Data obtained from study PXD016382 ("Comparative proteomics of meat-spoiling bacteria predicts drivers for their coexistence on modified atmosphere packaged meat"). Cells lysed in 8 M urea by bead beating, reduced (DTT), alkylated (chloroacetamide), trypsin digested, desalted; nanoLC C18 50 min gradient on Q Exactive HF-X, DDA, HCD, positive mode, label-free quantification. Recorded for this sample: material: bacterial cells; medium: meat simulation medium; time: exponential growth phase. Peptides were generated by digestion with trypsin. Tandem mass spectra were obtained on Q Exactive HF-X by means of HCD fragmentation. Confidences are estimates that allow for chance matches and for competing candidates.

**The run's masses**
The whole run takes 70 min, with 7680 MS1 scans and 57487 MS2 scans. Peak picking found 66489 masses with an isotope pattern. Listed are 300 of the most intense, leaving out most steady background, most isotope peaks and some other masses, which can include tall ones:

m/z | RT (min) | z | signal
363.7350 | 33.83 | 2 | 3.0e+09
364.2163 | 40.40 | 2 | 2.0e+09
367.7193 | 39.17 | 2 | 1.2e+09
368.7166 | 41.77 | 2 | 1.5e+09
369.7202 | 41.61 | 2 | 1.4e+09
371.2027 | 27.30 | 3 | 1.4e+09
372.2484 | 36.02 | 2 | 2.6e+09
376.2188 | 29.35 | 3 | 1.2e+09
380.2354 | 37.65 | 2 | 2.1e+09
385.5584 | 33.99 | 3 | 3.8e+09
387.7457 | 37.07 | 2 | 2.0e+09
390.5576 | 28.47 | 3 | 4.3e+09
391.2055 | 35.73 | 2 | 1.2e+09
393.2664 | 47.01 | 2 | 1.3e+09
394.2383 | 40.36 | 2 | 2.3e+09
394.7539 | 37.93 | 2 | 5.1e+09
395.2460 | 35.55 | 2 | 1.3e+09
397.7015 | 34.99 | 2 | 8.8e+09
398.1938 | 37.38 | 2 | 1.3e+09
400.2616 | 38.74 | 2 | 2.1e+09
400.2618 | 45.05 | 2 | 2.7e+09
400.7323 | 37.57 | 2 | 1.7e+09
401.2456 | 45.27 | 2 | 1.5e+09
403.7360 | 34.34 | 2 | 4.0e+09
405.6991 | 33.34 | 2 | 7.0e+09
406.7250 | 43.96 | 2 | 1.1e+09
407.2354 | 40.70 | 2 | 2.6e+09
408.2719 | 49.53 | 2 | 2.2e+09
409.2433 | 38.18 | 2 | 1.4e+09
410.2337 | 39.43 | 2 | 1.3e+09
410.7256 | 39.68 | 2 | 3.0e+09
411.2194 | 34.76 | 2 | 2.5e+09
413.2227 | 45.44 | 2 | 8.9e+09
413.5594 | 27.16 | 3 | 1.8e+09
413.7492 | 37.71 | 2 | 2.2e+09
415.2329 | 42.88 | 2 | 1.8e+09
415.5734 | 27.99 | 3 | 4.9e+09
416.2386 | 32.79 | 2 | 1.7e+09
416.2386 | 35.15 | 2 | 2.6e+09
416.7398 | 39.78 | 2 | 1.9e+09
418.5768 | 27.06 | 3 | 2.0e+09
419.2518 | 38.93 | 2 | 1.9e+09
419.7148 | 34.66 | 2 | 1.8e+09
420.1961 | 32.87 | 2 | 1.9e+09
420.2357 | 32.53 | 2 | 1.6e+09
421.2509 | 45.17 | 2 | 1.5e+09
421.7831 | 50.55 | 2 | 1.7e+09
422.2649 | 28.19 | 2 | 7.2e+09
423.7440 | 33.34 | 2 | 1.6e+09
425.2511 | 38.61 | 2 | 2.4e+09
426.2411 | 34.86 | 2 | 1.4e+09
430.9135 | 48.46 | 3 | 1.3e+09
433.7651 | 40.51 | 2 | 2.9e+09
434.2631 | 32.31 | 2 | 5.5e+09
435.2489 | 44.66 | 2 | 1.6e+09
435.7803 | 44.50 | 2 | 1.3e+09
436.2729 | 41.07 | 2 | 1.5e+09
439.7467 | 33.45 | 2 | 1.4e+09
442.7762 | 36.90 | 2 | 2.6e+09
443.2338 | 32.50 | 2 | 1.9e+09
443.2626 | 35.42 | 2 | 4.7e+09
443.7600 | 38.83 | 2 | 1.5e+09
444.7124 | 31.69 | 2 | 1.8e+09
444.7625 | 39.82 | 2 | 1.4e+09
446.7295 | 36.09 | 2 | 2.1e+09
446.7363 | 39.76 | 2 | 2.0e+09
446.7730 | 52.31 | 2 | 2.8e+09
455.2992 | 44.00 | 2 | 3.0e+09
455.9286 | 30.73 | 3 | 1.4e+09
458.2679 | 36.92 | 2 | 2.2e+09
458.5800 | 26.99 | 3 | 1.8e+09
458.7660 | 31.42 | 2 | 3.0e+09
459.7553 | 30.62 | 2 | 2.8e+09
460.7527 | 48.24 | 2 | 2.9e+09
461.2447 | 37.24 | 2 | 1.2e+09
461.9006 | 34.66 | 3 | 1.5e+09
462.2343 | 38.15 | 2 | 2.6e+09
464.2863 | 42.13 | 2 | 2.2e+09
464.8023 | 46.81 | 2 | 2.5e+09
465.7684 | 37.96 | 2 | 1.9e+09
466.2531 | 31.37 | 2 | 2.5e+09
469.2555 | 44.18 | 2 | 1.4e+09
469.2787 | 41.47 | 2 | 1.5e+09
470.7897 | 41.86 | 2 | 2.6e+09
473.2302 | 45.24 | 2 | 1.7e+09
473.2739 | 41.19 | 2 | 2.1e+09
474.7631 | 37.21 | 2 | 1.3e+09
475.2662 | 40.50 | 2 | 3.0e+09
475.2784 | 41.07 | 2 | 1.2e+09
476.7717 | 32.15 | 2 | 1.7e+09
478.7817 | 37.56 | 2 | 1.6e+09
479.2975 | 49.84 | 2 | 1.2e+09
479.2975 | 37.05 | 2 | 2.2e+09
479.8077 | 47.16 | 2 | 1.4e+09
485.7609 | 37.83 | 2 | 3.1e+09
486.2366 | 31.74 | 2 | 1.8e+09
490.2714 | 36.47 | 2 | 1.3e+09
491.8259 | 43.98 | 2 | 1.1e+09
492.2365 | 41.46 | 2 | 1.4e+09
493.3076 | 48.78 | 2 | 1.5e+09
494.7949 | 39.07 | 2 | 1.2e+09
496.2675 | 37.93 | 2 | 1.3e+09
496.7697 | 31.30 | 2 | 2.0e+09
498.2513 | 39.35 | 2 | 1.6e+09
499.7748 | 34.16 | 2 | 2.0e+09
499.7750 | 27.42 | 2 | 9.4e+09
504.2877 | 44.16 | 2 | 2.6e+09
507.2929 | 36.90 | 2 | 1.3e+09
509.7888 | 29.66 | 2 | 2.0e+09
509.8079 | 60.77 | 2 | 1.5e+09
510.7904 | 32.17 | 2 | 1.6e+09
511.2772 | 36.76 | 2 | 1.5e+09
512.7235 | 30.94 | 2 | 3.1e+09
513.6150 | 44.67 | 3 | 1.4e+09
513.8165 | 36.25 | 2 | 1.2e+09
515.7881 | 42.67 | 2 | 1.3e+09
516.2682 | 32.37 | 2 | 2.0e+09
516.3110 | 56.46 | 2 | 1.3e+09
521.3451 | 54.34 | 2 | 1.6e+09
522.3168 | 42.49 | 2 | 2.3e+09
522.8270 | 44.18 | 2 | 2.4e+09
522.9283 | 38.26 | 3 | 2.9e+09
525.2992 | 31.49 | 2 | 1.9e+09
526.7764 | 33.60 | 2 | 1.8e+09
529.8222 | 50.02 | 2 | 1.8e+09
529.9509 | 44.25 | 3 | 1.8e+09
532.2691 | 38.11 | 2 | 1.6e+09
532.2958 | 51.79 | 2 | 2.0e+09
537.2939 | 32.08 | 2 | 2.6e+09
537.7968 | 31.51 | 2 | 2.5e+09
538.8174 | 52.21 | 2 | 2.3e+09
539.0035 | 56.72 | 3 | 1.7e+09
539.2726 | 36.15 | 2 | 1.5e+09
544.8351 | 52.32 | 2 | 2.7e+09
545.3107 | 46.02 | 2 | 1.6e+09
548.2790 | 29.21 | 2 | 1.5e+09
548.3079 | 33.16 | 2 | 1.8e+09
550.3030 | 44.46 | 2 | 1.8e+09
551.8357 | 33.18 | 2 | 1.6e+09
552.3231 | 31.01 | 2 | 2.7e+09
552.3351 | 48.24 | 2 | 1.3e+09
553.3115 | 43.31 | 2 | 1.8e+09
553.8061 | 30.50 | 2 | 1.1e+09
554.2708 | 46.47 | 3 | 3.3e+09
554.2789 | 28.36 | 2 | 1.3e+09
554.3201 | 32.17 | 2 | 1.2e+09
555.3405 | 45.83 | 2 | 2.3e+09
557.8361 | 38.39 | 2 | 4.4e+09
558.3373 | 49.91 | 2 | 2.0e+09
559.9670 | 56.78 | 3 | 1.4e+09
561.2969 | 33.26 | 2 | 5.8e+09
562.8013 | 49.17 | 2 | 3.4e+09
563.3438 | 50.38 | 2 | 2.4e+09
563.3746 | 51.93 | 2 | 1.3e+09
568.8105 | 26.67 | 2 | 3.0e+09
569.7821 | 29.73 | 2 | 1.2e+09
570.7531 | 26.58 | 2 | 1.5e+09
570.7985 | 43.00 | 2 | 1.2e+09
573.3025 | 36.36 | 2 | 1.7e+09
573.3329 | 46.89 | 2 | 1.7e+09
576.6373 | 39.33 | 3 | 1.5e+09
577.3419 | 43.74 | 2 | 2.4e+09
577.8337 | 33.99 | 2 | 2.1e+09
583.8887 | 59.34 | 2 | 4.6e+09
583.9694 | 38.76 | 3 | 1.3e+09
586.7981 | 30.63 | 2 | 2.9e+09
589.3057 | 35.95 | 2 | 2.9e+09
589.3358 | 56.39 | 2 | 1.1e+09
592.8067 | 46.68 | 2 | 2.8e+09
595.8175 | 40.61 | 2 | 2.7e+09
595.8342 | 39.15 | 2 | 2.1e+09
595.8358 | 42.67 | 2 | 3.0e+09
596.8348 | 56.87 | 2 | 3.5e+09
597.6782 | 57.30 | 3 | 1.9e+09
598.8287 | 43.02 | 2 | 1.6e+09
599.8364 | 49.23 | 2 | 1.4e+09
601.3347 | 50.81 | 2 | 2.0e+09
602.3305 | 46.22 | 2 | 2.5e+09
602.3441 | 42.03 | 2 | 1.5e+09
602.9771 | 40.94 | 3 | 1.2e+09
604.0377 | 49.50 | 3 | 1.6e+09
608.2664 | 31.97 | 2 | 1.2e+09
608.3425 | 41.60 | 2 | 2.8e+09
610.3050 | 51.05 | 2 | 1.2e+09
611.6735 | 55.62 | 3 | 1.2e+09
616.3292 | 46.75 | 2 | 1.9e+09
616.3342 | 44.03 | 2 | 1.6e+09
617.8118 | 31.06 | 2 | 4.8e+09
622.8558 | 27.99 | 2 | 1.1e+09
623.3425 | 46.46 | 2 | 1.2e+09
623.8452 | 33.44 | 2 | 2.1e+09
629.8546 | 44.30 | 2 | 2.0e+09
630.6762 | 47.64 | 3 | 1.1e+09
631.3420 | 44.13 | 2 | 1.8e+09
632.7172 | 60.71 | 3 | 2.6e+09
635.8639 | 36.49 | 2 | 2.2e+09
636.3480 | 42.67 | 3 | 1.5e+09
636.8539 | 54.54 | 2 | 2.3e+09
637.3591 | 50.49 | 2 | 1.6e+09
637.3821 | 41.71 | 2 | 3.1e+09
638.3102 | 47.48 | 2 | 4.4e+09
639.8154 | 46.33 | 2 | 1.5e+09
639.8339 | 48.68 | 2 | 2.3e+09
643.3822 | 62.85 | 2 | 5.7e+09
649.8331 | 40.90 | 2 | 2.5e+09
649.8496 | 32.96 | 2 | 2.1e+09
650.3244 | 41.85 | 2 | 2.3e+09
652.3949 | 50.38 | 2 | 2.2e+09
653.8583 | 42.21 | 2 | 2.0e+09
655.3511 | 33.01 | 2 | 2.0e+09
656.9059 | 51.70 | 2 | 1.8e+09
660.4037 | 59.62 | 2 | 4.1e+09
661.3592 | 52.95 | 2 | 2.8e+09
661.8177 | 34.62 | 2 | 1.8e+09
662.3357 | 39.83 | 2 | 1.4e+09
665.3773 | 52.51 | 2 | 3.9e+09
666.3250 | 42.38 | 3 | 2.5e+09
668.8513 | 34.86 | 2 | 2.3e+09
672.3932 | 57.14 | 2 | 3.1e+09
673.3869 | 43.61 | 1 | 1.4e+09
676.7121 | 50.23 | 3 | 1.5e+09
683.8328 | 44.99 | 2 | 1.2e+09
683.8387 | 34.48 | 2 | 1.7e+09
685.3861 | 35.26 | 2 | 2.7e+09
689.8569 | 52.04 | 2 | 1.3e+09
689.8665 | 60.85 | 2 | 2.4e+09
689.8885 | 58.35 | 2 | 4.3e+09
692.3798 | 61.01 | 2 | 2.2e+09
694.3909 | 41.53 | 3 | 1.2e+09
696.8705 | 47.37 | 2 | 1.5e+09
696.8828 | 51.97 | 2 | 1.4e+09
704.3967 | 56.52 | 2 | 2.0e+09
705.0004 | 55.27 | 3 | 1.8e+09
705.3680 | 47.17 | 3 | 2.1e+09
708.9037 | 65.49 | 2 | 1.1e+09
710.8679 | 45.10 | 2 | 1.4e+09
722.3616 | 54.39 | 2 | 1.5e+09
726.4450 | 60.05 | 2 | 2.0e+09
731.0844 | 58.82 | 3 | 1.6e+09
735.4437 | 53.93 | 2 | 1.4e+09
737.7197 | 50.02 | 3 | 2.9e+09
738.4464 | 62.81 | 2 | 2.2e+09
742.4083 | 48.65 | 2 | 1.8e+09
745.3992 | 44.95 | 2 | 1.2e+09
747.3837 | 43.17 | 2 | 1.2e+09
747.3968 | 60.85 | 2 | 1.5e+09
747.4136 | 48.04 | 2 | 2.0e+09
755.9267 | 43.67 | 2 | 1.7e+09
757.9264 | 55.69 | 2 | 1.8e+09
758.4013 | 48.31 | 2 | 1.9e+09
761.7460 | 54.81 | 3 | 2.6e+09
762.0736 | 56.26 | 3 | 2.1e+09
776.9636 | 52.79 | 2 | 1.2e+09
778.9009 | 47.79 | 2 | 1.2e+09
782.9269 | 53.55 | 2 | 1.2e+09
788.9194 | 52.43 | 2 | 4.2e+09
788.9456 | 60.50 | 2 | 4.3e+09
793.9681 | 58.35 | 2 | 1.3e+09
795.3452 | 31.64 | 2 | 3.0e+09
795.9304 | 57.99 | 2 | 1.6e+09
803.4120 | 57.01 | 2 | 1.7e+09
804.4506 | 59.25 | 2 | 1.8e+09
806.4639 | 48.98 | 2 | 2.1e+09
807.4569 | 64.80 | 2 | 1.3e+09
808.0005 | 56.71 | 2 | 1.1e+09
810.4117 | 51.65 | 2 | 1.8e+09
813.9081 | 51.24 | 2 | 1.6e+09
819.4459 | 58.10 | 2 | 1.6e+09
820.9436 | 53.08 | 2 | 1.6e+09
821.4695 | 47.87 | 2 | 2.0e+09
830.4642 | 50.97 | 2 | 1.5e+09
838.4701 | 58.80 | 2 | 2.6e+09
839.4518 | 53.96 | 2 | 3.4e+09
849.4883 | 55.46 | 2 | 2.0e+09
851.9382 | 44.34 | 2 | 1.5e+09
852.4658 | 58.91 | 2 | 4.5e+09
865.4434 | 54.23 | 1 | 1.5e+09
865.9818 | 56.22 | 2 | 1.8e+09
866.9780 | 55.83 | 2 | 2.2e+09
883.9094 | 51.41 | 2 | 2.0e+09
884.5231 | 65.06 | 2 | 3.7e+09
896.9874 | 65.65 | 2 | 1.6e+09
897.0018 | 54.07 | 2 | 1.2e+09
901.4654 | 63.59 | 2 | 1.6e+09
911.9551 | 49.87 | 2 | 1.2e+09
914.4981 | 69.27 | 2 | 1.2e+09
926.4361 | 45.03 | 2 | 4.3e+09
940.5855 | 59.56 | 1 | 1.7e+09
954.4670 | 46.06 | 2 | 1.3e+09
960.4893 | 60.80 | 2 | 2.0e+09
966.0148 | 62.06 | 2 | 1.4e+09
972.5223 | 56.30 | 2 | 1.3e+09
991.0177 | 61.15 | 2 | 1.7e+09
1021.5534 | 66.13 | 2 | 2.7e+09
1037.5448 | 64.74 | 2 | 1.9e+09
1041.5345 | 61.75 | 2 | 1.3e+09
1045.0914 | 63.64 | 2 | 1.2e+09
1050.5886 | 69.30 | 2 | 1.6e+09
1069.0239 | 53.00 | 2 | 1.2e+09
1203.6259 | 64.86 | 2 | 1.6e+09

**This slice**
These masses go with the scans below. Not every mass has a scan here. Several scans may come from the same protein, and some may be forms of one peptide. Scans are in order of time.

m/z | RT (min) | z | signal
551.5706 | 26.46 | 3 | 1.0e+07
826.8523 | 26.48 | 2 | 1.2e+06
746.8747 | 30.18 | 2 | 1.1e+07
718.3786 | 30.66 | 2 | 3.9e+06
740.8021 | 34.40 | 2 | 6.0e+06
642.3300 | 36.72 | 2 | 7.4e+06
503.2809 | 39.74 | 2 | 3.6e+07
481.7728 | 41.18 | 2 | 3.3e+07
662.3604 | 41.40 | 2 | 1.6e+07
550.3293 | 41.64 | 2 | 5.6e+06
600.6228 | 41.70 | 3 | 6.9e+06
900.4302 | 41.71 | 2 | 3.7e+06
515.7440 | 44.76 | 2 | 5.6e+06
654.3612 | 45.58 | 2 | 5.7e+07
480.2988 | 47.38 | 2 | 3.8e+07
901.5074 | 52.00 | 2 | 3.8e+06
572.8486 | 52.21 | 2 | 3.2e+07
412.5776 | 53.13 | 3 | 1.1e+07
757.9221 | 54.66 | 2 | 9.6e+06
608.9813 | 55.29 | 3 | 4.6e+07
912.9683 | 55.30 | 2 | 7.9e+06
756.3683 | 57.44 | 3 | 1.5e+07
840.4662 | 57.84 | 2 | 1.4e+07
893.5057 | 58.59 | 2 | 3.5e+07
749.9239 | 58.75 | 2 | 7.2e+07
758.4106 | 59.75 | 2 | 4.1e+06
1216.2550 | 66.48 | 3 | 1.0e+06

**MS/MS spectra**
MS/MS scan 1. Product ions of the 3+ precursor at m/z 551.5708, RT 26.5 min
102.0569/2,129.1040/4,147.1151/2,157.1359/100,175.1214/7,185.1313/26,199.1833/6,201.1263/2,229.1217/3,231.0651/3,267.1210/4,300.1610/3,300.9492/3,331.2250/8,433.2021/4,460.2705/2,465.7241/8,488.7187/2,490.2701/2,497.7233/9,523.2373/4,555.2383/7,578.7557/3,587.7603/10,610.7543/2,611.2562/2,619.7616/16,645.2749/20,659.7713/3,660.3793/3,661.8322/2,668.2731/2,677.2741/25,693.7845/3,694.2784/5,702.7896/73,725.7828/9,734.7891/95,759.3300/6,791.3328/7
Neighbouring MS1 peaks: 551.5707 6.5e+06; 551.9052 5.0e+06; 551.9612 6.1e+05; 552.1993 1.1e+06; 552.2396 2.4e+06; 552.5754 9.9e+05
Rank 1: ALDDEDEM(+15.99)EEERR
How sure: 99%
Also possible: none
From: ATP-dependent DNA helicase (pcrA, A0A2X0S2N2)
Identified fragments: immonium E = 102.0569; a2 = 157.1359; y1 = 175.1214; b2 = 185.1313; LD-CO internal = 201.1263; LD internal = 229.1217; DD internal = 231.0651; b3 = 300.1610; y2 = 331.2250; y6^2 = 433.2021; y3 = 460.2705; y7-CH4SO^2 = 465.7241; y7-H2O^2 = 488.7187; y7^2 = 497.7233; y8-CH4SO^2 = 523.2373; y8^2 = 555.2383; y9-CH4SO^2 = 587.7603; y9-H2O^2 = 610.7543; y9-H2O^2 13C = 611.2562; y9^2 = 619.7616; y10-CH4SO^2 = 645.2749; y10-H2O^2 = 668.2731; y10^2 = 677.2741; y11-CH4SO^2 = 702.7896; y11-H2O^2 = 725.7828; y11^2 = 734.7891; y12-CH4SO^2 = 759.3300; y12^2 = 791.3328

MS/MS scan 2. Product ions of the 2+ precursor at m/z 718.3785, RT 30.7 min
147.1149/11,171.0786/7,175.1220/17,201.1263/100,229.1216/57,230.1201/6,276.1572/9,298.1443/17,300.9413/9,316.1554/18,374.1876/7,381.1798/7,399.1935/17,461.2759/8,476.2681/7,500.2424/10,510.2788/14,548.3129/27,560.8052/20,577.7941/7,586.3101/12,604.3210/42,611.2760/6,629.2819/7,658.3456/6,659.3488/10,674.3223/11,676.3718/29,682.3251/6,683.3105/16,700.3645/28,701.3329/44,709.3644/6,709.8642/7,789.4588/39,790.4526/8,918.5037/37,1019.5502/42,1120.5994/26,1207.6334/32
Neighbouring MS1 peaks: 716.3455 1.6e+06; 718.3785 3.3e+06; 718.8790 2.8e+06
Rank 1: no reliable match

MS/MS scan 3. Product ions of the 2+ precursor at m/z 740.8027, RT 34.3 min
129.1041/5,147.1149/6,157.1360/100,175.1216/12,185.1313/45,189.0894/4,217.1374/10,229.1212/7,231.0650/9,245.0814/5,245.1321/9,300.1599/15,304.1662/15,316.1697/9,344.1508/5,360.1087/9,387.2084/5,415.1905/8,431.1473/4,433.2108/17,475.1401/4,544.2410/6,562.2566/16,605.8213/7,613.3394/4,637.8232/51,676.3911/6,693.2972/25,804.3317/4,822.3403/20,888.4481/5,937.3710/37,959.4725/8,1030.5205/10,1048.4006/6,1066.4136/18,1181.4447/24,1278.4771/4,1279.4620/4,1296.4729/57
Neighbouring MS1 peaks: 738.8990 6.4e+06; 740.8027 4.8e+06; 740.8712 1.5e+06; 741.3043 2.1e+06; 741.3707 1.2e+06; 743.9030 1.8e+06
Relative to scan 1, the neutral mass is about 172.10 Da lighter. Shared peaks include scan 1's b2, b3 and y1.
Rank 1: ALDDEDEMEEER
How sure: 99%
Also possible: none
From: ATP-dependent DNA helicase (pcrA, A0A2X0S2N2)
Identified fragments: a2 = 157.1360; y1 = 175.1216; b2 = 185.1313; LD internal = 229.1212; DD internal = 231.0650; DE internal = 245.0814; b3 = 300.1599; y2 = 304.1662; LDD internal = 344.1508; DDE internal = 360.1087; b4 = 415.1905; y3 = 433.2108; DDED internal = 475.1401; y4-H2O = 544.2410; y4 = 562.2566; y5 = 693.2972; y6-H2O = 804.3317; y6 = 822.3403; y7 = 937.3710; y8-H2O = 1048.4006; y8 = 1066.4136; y9 = 1181.4447; y10 = 1296.4729

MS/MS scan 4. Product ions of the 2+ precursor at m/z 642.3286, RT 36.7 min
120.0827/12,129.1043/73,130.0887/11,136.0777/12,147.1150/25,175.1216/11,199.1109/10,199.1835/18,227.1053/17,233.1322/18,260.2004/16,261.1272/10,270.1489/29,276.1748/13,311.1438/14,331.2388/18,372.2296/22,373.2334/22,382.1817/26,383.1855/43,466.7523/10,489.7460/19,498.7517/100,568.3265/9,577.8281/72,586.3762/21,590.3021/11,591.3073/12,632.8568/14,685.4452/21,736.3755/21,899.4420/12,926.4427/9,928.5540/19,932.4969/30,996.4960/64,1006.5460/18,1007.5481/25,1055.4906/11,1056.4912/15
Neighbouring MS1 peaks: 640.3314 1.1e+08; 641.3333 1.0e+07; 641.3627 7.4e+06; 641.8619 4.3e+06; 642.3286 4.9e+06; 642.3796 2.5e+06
Rank 1: SSIPYTM(+15.99)VGGQK
How sure: 90%
Also possible: none
From: ATP-dependent DNA helicase (pcrA, A0A2X0S2N2)
Identified fragments: y1-H2O = 129.1043; y1-NH3 = 130.0887; immonium Y = 136.0777; y1 = 147.1150; b3-H2O = 270.1489; y9-CH4SO^2 = 466.7523; y9-H2O^2 = 489.7460; y9^2 = 498.7517; y11-NH3^2 = 590.3021; y7 = 736.3755; y8 = 899.4420; y9-CH4SO = 932.4969; y9 = 996.4960

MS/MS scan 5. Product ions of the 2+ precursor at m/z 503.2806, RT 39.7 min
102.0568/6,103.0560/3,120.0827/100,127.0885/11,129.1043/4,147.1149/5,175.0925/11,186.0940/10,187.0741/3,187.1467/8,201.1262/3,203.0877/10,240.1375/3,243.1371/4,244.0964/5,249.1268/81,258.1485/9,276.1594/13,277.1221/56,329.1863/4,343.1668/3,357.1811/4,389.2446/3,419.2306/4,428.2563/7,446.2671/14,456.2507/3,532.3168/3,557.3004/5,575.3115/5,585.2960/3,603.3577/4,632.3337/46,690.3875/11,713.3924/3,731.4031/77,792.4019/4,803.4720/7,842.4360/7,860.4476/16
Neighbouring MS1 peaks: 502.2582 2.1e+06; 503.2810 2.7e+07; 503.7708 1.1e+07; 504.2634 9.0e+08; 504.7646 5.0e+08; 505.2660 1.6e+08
Rank 1: AMLSAISNAK
How sure: 90%
Also possible: none
From: ATP-dependent DNA helicase (pcrA, A0A2X0S2N2)
Identified fragments: y1-H2O = 129.1043; y1 = 147.1149; a2 = 175.0925; y2-NH3 = 201.1262; b2 = 203.0877; y5-NH3^2 = 258.1485; y4 = 419.2306; y5 = 532.3168; y6 = 603.3577; y7 = 690.3875; y8 = 803.4720
Likely co-fragmented peptide: FEVGEGIEK, 2+, precursor 504.26. Ions: y2 = 276.1594; b2 = 277.1221; y3 = 389.2446; y4 = 446.2671; y5 = 575.3115; y6 = 632.3337; y7 = 731.4031; y8 = 860.4476

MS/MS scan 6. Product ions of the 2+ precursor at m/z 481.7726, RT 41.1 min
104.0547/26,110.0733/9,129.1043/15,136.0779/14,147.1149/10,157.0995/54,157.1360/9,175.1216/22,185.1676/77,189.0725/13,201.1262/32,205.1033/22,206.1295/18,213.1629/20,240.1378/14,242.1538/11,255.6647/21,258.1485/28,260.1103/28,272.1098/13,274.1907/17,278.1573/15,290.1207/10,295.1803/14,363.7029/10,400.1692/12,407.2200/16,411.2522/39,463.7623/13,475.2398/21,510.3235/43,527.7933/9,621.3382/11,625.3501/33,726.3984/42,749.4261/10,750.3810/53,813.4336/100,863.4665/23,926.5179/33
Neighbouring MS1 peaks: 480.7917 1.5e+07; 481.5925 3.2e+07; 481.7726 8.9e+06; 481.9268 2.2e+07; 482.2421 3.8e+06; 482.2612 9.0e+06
Rank 1: VLEETLMK
How sure: 99%
Also possible: none
From: ATP-dependent DNA helicase (pcrA, A0A2X0S2N2)
Identified fragments: immonium M = 104.0547; y1-H2O = 129.1043; y1 = 147.1149; a2 = 185.1676; b2 = 213.1629; y2 = 278.1573; y5 = 621.3382; y6 = 750.3810; y7 = 863.4665
Likely co-fragmented peptide: VGTMGALSTDVHVR, 3+, precursor 481.59. Ions: b2 = 157.0995; y1 = 175.1216; b3 = 258.1485; y2 = 274.1907; y3 = 411.2522; y4 = 510.3235; y5 = 625.3501; y6 = 726.3984; y7 = 813.4336; y8 = 926.5179

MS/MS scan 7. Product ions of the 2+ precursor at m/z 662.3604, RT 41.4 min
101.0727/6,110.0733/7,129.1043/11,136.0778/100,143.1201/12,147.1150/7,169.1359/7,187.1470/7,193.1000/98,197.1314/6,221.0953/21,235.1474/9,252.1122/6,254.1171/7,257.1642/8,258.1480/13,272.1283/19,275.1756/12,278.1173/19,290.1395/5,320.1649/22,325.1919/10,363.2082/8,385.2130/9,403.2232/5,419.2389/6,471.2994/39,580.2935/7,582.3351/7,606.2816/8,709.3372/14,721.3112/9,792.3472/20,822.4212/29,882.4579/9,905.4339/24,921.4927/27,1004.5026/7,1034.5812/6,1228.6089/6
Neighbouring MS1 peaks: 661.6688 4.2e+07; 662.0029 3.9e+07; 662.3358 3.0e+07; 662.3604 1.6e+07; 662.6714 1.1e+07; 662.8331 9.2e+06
Rank 1: STTIVLEQNYR
How sure: 99%
Also possible: none
From: ATP-dependent DNA helicase (pcrA, A0A2X0S2N2)
Identified fragments: immonium Q = 101.0727; immonium Y = 136.0778; b3-H2O = 272.1283; b3 = 290.1395; b4-H2O = 385.2130; b4 = 403.2232; y4 = 580.2935; y5 = 709.3372; y6 = 822.4212; y7 = 921.4927; y8 = 1034.5812
Likely co-fragmented peptide: GVYVLADSGEGEK, 2+, precursor 662.34. Ions: y1 = 147.1150; b3 = 320.1649; y6 = 606.2816; y7 = 721.3112; y8 = 792.3472; y9 = 905.4339; y10 = 1004.5026

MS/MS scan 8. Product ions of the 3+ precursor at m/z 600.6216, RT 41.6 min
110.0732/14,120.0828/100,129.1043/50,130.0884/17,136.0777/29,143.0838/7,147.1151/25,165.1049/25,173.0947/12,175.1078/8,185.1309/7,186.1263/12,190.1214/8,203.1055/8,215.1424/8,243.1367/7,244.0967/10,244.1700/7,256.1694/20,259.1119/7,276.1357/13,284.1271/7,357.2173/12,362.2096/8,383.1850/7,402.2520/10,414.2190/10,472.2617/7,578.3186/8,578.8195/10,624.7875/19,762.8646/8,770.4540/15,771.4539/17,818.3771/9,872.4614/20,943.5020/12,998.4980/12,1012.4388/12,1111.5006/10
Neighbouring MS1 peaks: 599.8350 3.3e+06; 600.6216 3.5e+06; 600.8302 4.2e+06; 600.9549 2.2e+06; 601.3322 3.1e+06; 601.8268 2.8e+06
Rank 1: FQYIHVDEYQDTNK
How sure: 90%
Also possible: none
From: ATP-dependent DNA helicase (pcrA, A0A2X0S2N2)
Identified fragments: immonium H = 110.0732; immonium F = 120.0828; y1-H2O = 129.1043; y1-NH3 = 130.0884; immonium Y = 136.0777; y1 = 147.1151; y3-NH3^2 = 173.0947; QD internal = 244.0967; b2-NH3 = 259.1119; b2 = 276.1357; y3 = 362.2096; YIH internal = 414.2190; y10^2 = 624.7875; y12^2 = 762.8646; y13-NH3^2 = 818.3771; y8 = 1012.4388; y9 = 1111.5006

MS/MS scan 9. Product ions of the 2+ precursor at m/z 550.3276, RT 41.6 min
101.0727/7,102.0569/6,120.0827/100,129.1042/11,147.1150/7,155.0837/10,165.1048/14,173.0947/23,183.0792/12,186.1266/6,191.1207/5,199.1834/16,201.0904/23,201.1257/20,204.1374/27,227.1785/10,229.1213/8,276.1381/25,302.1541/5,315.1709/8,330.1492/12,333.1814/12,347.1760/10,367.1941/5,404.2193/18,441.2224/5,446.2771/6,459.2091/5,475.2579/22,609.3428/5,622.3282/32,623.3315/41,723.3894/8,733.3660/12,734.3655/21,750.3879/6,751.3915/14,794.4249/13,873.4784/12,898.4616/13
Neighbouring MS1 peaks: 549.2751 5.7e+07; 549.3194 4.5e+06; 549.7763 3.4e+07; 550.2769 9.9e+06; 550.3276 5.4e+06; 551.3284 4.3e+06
Rank 1: no peptide assigned

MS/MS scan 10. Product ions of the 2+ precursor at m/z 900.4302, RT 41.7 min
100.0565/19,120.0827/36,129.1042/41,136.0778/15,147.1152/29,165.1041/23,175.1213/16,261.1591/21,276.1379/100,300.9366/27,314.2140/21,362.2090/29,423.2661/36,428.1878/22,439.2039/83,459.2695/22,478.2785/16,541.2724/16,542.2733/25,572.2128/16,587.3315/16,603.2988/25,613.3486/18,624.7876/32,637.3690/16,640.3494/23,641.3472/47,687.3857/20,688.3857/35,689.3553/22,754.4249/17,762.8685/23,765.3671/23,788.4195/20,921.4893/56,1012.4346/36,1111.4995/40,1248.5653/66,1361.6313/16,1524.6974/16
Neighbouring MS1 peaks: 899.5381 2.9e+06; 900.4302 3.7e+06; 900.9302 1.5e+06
Same neutral mass as scan 8, at another charge and at about the same time. The peaks in common include scan 8's b2, y1, y3, y8, y9, y10^2 and y12^2.
Rank 1: FQYIHVDEYQDTNK
How sure: 99%
Also possible: none
From: ATP-dependent DNA helicase (pcrA, A0A2X0S2N2)
Identified fragments: immonium F = 120.0827; y1-H2O = 129.1042; immonium Y = 136.0778; y1 = 147.1152; y2 = 261.1591; b2 = 276.1379; y3 = 362.2090; b3 = 439.2039; y10^2 = 624.7876; b5 = 689.3553; y12^2 = 762.8685; b6 = 788.4195; y8 = 1012.4346; y9 = 1111.4995; y10 = 1248.5653

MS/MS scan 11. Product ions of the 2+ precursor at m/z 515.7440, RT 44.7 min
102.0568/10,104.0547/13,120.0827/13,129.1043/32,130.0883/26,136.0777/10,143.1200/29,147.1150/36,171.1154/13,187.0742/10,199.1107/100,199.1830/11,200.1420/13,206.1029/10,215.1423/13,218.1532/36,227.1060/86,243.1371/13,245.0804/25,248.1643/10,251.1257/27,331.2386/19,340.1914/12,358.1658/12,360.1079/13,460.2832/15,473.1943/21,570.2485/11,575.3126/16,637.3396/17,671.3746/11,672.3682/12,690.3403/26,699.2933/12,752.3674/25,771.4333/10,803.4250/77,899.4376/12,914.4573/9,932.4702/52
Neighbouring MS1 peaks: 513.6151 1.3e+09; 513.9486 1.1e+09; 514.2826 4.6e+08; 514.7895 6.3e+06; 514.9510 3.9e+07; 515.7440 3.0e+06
Rank 1: MFDGIEYR
How sure: 90%
Also possible: none
From: Ornithine carbamoyltransferase (argF, A0A1D2LJ83)
Identified fragments: immonium M = 104.0547; immonium F = 120.0827; immonium Y = 136.0777; a2 = 251.1257; y5 = 637.3396; y6 = 752.3674; y7 = 899.4376

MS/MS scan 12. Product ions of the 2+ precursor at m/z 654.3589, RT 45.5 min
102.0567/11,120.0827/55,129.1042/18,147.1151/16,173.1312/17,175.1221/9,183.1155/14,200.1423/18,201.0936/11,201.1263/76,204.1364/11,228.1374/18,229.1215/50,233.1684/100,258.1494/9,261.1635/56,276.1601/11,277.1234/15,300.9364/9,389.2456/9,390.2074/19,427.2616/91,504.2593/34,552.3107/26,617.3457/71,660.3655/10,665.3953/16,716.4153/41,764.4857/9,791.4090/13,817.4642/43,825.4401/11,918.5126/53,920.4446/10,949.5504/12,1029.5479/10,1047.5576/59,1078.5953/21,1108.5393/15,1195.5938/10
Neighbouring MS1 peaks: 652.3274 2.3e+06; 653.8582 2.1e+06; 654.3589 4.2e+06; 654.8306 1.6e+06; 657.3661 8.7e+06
Rank 1: LFETTVINTGGR
How sure: 99%
Also possible: none
From: Osmotically inducible protein C (CNY62_09970, A0A1D2LZ74)
Identified fragments: immonium E = 102.0567; immonium F = 120.0827; TV-CO internal = 173.1312; y1 = 175.1221; TV-H2O internal = 183.1155; IN-CO internal = 200.1423; TV internal = 201.1263; IN internal = 228.1374; a2 = 233.1684; b2 = 261.1635; FE internal = 277.1234; b3 = 390.2074; y5 = 504.2593; y6 = 617.3457; y7 = 716.4153; y8 = 817.4642; y9 = 918.5126; y10-H2O = 1029.5479; y10 = 1047.5576
Likely co-fragmented peptide: VEEGQVIYIEK, 2+, precursor 653.86. Ions: y1 = 147.1151; b2 = 229.1215; y2 = 276.1601; y3 = 389.2456; y4 = 552.3107; y5 = 665.3953; y8 = 949.5504; y9 = 1078.5953

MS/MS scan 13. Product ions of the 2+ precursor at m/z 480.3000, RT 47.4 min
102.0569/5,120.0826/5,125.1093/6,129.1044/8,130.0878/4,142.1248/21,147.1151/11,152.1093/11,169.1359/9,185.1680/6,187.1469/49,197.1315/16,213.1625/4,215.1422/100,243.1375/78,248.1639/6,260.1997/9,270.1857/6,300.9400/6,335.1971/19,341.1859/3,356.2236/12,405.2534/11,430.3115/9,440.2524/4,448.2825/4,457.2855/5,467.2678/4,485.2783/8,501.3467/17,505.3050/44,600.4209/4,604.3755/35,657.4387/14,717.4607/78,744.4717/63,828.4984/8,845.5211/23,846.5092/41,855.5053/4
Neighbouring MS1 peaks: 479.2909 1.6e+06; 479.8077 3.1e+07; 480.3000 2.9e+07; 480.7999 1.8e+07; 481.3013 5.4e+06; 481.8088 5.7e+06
Rank 1: IELVGLSTK
How sure: 99%
Also possible: none
From: ATP-dependent DNA helicase (pcrA, A0A2X0S2N2)
Identified fragments: immonium E = 102.0569; y1-H2O = 129.1044; y1-NH3 = 130.0878; y1 = 147.1151; LV-CO internal = 185.1680; LV internal = 213.1625; a2 = 215.1422; b2 = 243.1375; y2 = 248.1639; LVG internal = 270.1857; y3 = 335.1971; b3 = 356.2236; y4 = 448.2825; y5 = 505.3050; y6 = 604.3755; y7 = 717.4607; y8-H2O = 828.4984; y8 = 846.5092

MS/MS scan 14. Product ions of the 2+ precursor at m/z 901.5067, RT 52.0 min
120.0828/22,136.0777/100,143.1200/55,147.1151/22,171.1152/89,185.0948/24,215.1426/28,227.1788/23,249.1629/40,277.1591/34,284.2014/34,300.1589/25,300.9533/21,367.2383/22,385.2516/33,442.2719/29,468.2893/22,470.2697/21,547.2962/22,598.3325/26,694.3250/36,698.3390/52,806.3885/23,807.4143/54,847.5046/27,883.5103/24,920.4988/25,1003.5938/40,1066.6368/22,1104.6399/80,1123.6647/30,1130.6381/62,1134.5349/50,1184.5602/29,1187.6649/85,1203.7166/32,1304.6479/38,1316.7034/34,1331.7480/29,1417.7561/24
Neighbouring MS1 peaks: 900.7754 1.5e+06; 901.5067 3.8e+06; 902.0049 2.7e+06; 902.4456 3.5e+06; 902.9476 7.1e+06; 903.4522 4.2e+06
Rank 1: AVITTEGPLLIM(+15.99)AGAGSGK
How sure: 99%
Also possible: none
From: ATP-dependent DNA helicase (pcrA, A0A2X0S2N2)
Identified fragments: a2 = 143.1200; y1 = 147.1151; b2 = 171.1152; IT internal = 215.1426; LL internal = 227.1788; b3 = 284.2014; b4-H2O = 367.2383; b4 = 385.2516; b5-H2O = 468.2893; y7 = 547.2962; y8 = 694.3250; y9 = 807.4143; y10 = 920.4988; y12-CH4SO = 1066.6368; y13-CH4SO = 1123.6647; y12 = 1130.6381; y13 = 1187.6649; y14 = 1316.7034; y15 = 1417.7561
Likely co-fragmented peptide: VAEGLQVTGVVTSIQTAK, 2+, precursor 901.03. Ions: b3 = 300.1589; b5 = 470.2697; b6 = 598.3325; y8 = 847.5046; y10 = 1003.5938; y11 = 1104.6399; y12 = 1203.7166

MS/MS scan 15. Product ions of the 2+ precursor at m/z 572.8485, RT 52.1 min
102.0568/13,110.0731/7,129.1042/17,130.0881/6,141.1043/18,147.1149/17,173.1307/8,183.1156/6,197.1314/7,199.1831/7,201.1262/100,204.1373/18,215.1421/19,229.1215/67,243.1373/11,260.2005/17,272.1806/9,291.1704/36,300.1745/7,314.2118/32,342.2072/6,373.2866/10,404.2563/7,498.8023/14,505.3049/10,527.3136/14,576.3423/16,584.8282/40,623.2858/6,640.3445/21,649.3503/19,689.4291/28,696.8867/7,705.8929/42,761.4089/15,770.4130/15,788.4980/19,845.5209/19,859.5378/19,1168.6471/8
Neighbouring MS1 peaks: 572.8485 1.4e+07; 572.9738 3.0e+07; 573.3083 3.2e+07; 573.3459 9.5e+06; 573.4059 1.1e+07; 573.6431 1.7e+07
Rank 1: IWGVGTVVSVK
How sure: 90%
Also possible: none
From: ATP-dependent DNA helicase (pcrA, A0A2X0S2N2)
Identified fragments: y1-H2O = 129.1042; y1-NH3 = 130.0881; y1 = 147.1149; a2 = 272.1806; b2 = 300.1745; y7 = 689.4291; y8 = 788.4980; y9 = 845.5209

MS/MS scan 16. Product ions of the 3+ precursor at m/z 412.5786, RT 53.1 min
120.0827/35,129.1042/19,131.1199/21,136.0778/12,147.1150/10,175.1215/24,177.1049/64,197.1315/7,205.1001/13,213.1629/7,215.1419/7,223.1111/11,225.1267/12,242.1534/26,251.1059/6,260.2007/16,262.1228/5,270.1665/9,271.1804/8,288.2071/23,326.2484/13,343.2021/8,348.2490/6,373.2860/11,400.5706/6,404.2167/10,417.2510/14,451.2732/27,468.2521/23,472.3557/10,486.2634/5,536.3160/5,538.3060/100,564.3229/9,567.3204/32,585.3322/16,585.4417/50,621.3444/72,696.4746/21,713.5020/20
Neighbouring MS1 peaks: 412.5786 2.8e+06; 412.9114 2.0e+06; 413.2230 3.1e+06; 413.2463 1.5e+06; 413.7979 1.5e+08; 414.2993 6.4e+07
Rank 1: EIKDVLSYLR
How sure: 99%
Also possible: none
From: ATP-dependent DNA helicase (pcrA, A0A2X0S2N2)
Identified fragments: immonium Y = 136.0778; y1 = 175.1215; a2 = 215.1419; b2-H2O = 225.1267; y2-NH3 = 271.1804; y2 = 288.2071; KDV internal = 343.2021; y3 = 451.2732; b4-H2O = 468.2521; b4 = 486.2634; y4 = 538.3060; b5-H2O = 567.3204; b5 = 585.3322
Likely co-fragmented peptide: GFGFIER, 2+, precursor 413.22. Ions: b2 = 205.1001; b3 = 262.1228; y3 = 417.2510; y4 = 564.3229; y5 = 621.3444

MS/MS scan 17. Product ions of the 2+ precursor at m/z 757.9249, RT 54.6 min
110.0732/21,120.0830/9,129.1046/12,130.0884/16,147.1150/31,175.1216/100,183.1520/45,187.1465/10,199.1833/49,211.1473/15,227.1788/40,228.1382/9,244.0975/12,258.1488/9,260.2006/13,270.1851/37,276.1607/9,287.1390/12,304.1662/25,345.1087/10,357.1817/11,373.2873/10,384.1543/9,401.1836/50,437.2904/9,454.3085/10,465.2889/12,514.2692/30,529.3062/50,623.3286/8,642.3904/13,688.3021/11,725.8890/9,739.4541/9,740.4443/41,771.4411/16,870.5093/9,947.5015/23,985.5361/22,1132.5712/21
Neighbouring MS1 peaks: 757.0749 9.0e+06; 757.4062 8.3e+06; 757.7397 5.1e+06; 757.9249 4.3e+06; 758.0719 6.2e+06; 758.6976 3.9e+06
Rank 1: LGVIM(+15.99)DVELPGVEK
How sure: 99%
Also possible: none
From: Osmotically inducible protein C (CNY62_09970, A0A1D2LZ74)
Identified fragments: y1-H2O = 129.1046; y1-NH3 = 130.0884; y1 = 147.1150; y2-H2O = 258.1488; b3 = 270.1851; y2 = 276.1607; y5 = 529.3062; y11^2 = 623.3286; y6 = 642.3904; y7 = 771.4411; y8 = 870.5093; y9 = 985.5361; y10 = 1132.5712

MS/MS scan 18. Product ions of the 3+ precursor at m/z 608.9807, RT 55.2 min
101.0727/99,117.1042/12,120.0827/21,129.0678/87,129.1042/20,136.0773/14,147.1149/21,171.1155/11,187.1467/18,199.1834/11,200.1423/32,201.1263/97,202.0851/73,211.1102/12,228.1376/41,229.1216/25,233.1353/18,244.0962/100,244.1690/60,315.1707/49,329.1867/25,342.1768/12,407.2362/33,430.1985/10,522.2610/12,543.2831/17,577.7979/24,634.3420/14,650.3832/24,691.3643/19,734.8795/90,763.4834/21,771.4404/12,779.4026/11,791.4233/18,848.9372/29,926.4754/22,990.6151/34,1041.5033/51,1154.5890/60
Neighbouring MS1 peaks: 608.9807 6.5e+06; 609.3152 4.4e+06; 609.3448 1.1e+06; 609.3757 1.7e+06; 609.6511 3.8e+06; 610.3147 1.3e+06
Rank 1: GADISNILDFEKDYPK
How sure: 99%
Also possible: none
From: ATP-dependent DNA helicase (pcrA, A0A2X0S2N2)
Identified fragments: a2 = 101.0727; immonium F = 120.0827; b2 = 129.0678; y1-H2O = 129.1042; immonium Y = 136.0773; y1 = 147.1149; NI-CO internal = 200.1423; IS internal = 201.1263; SN internal = 202.0851; NI internal = 228.1376; DI internal = 229.1216; b3 = 244.0962; y2 = 244.1690; ISN internal = 315.1707; y3 = 407.2362; DISN internal = 430.1985; y4 = 522.2610; y9^2 = 577.7979; y10^2 = 634.3420; y11^2 = 691.3643; y12^2 = 734.8795; y6 = 779.4026; y13^2 = 791.4233; y14^2 = 848.9372; y7 = 926.4754; y8 = 1041.5033; y9 = 1154.5890

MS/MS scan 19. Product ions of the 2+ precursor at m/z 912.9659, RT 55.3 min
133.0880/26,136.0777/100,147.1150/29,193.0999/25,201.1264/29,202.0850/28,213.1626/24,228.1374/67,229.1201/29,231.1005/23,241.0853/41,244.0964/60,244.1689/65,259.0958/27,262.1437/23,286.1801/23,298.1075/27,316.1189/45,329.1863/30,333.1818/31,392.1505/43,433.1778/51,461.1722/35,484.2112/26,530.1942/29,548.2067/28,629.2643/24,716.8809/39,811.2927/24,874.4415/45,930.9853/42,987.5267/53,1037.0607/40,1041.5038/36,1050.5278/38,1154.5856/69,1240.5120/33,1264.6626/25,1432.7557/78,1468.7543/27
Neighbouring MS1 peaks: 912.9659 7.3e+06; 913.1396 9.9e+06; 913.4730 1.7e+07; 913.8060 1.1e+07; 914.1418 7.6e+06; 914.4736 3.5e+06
Same neutral mass as scan 18, at another charge and at about the same time. Recurring here: scan 18's b3, y1, y2, y8 and y9.
Rank 1: GADISNILDFEKDYPK
How sure: 90%
Also possible: none
From: ATP-dependent DNA helicase (pcrA, A0A2X0S2N2)
Identified fragments: immonium Y = 136.0777; y1 = 147.1150; b3 = 244.0964; y2 = 244.1689; DFE internal = 392.1505; y8 = 1041.5038; y9 = 1154.5856; y12 = 1468.7543
Likely co-fragmented peptide: EEGYSVVLINSNPATIMTDKEIADK, 3+, precursor 913.14. Ions: b2 = 259.0958; y2 = 262.1437; b3 = 316.1189; y3 = 333.1818; y9 = 1050.5278; y11 = 1264.6626; y13 = 1432.7557

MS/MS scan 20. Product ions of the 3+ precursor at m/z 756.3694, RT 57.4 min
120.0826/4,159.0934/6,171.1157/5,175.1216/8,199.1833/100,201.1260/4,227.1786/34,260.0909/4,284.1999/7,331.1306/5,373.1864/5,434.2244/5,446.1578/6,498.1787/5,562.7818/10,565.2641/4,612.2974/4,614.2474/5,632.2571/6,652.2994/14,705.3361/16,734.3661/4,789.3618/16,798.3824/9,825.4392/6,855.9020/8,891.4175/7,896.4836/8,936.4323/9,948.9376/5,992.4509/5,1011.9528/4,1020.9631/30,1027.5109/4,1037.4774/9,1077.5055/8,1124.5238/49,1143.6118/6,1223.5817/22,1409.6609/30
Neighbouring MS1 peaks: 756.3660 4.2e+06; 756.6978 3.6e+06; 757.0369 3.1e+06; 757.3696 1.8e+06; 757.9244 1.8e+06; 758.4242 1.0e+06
Rank 1: ILGSDADSVWVSTFHSMC(+57.02)VR
How sure: 99%
Also possible: none
From: ATP-dependent DNA helicase (pcrA, A0A2X0S2N2)
Identified fragments: immonium F = 120.0826; immonium W = 159.0934; LG internal = 171.1157; y1 = 175.1216; a2 = 199.1833; b2 = 227.1786; GSD internal = 260.0909; b3 = 284.1999; GSDA internal = 331.1306; y3 = 434.2244; y4 = 565.2641; y10^2 = 612.2974; y5 = 652.2994; y11^2 = 705.3361; y6 = 789.3618; y13^2 = 798.3824; y14^2 = 855.9020; y15^2 = 891.4175; y7 = 936.4323; y16^2 = 948.9376; y17^2 = 992.4509; y18-H2O^2 = 1011.9528; y18^2 = 1020.9631; y8 = 1037.4774; y19^2 = 1077.5055; y9 = 1124.5238; y10 = 1223.5817; y11 = 1409.6609

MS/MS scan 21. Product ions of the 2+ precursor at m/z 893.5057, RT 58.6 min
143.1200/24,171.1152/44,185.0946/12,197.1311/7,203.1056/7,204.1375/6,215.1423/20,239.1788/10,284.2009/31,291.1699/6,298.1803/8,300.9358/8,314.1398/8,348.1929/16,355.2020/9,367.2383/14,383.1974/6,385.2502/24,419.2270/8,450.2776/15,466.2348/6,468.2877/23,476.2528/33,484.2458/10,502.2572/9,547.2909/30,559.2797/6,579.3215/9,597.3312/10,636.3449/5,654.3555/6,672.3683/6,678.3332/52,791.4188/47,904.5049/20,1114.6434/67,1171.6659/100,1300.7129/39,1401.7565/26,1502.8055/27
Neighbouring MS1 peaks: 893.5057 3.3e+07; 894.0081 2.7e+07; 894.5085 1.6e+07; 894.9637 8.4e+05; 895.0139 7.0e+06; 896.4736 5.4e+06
Against scan 14, the neutral mass is about 16.00 Da lighter. Recurring here: scan 14's b2, b3, b4 and y7. Moved by the same mass: scan 14's y8 to 678.3332, y9 to 791.4188, y10 to 904.5049, y12 to 1114.6434, y13 to 1171.6659.
Rank 1: AVITTEGPLLIMAGAGSGK
How sure: 99%
Also possible: none
From: ATP-dependent DNA helicase (pcrA, A0A2X0S2N2)
Identified fragments: a2 = 143.1200; b2 = 171.1152; TT-H2O internal = 185.0946; IT-H2O internal = 197.1311; TT internal = 203.1056; y2 = 204.1375; IT internal = 215.1423; b3 = 284.2009; y3 = 291.1699; y4 = 348.1929; b4-H2O = 367.2383; b4 = 385.2502; y5 = 419.2270; b5-H2O = 468.2877; y6 = 476.2528; y7 = 547.2909; b6-H2O = 597.3312; b7-H2O = 654.3555; b7 = 672.3683; y8 = 678.3332; y9 = 791.4188; y10 = 904.5049; y12 = 1114.6434; y13 = 1171.6659; y14 = 1300.7129; y15 = 1401.7565; y16 = 1502.8055

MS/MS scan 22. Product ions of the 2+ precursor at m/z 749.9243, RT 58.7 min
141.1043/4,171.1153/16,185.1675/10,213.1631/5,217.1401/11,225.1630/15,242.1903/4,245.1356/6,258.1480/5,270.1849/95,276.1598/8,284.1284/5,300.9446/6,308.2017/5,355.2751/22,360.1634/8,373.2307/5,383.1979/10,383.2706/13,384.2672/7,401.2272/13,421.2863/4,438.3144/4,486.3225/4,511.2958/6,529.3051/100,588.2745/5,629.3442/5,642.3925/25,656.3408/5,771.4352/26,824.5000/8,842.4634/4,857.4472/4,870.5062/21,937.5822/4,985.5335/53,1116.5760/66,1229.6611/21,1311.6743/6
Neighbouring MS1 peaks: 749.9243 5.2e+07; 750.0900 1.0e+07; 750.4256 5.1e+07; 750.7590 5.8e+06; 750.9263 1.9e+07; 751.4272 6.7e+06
Relative to scan 17, the neutral mass is about 16.00 Da lighter. Recurring here: scan 17's b3, y2, y5, y6, y7, y8 and y9. Moved by the same mass: scan 17's y10 to 1116.5760.
Rank 1: LGVIMDVELPGVEK
How sure: 99%
Also possible: none
From: Osmotically inducible protein C (CNY62_09970, A0A1D2LZ74)
Identified fragments: b2 = 171.1153; VI-CO internal = 185.1675; VI internal = 213.1631; IM-CO internal = 217.1401; a3 = 242.1903; IM internal = 245.1356; y2-H2O = 258.1480; b3 = 270.1849; y2 = 276.1598; a4 = 355.2751; IMD internal = 360.1634; PGVE internal = 383.1979; b4 = 383.2706; GVIM internal = 401.2272; y5-H2O = 511.2958; y5 = 529.3051; b6 = 629.3442; y6 = 642.3925; y7 = 771.4352; b8 = 857.4472; y8 = 870.5062; y9 = 985.5335; y10 = 1116.5760; y11 = 1229.6611

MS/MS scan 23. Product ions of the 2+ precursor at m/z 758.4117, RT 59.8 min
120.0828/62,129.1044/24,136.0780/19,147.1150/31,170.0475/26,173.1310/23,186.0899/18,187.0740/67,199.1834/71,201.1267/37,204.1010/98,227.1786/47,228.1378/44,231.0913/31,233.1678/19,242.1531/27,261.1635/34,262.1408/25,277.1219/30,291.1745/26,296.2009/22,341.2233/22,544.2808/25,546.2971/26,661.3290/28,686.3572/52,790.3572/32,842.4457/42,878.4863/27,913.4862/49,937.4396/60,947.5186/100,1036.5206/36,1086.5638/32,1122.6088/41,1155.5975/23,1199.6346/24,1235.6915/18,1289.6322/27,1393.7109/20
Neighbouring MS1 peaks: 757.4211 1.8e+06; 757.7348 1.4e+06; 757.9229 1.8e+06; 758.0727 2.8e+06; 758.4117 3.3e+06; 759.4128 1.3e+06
Rank 1: ATSGNIDVTLNLINA
How sure: 90%
Also possible: none
From: Osmotically inducible protein C (CNY62_09970, A0A1D2LZ74)
Identified fragments: y2-NH3 = 187.0740; y2 = 204.1010; b6 = 544.2808; b11 = 1086.5638; b12 = 1199.6346

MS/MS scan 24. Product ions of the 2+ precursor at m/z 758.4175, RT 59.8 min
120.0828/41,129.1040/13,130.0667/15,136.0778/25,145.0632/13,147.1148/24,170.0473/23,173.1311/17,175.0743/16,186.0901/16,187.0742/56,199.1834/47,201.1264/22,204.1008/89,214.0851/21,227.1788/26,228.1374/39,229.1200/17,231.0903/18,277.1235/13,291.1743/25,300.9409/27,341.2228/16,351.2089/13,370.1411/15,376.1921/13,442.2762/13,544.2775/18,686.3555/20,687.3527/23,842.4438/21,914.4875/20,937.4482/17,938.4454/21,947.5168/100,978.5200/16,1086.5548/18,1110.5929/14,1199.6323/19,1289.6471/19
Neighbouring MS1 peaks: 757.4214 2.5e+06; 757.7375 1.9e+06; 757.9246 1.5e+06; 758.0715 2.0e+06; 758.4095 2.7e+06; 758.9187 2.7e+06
Same precursor as scan 23 and at about the same time. Recurring here: scan 23's b6, b11, b12 and y2.
Rank 1: ATSGNIDVTLNLINA
How sure: 90%
Also possible: none
From: Osmotically inducible protein C (CNY62_09970, A0A1D2LZ74)
Identified fragments: y2-NH3 = 187.0742; y2 = 204.1008; b6 = 544.2775; b11 = 1086.5548; b12 = 1199.6323

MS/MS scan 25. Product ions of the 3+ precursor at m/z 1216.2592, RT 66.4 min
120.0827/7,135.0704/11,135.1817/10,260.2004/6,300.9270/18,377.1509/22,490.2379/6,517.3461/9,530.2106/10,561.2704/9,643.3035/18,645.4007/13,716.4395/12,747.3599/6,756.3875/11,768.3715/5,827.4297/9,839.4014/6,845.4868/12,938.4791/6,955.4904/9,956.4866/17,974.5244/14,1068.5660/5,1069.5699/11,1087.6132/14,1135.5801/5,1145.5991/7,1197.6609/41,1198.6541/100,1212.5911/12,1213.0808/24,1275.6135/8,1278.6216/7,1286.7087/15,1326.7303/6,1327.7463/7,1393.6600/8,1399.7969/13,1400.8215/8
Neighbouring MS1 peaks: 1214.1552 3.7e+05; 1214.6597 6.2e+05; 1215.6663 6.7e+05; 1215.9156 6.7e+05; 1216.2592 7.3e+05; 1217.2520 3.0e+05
Rank 1: unidentified

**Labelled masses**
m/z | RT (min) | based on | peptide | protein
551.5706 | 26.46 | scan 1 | ALDDEDEM(+15.99)EEERR | pcrA
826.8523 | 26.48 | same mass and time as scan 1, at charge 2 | ALDDEDEM(+15.99)EEERR | pcrA
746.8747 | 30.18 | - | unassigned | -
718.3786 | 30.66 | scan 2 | unassigned | -
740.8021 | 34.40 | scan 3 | ALDDEDEMEEER | pcrA
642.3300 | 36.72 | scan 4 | SSIPYTM(+15.99)VGGQK | pcrA
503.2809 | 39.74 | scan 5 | AMLSAISNAK | pcrA
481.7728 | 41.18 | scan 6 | VLEETLMK | pcrA
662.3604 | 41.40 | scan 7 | STTIVLEQNYR | pcrA
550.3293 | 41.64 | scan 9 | unassigned | -
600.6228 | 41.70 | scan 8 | FQYIHVDEYQDTNK | pcrA
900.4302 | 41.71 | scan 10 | FQYIHVDEYQDTNK | pcrA
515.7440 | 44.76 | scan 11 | MFDGIEYR | argF
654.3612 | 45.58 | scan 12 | LFETTVINTGGR | Osmotically inducible protein C (A0A1D2LZ74)
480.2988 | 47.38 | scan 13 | IELVGLSTK | pcrA
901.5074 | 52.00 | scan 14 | AVITTEGPLLIM(+15.99)AGAGSGK | pcrA
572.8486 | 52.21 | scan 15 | IWGVGTVVSVK | pcrA
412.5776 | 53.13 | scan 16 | EIKDVLSYLR | pcrA
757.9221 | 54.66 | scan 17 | LGVIM(+15.99)DVELPGVEK | Osmotically inducible protein C (A0A1D2LZ74)
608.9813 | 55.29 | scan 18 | GADISNILDFEKDYPK | pcrA
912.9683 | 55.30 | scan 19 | GADISNILDFEKDYPK | pcrA
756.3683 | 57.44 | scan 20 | ILGSDADSVWVSTFHSMC(+57.02)VR | pcrA
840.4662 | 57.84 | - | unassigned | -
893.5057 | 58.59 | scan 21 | AVITTEGPLLIMAGAGSGK | pcrA
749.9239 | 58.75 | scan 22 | LGVIMDVELPGVEK | Osmotically inducible protein C (A0A1D2LZ74)
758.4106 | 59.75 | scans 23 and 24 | ATSGNIDVTLNLINA | Osmotically inducible protein C (A0A1D2LZ74)
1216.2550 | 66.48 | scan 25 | unassigned | -

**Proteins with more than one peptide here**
- Scans 1, 3, 4, 5, 6, 7, 8, 10, 13, 14, 15, 16, 18, 19, 20 and 21: 13 peptides of ATP-dependent DNA helicase (pcrA, A0A2X0S2N2). These scans cover residues 19-37, 79-98, 143-152, 217-230, 261-287, 364-383, 389-398, 446-454, 588-600 and 695-705 of its 736 residues.
- Scans 12, 17, 22, 23 and 24: 3 peptides of Osmotically inducible protein C (CNY62_09970, A0A1D2LZ74). These scans cover residues 4-15, 94-107 and 126-140 of its 140 residues.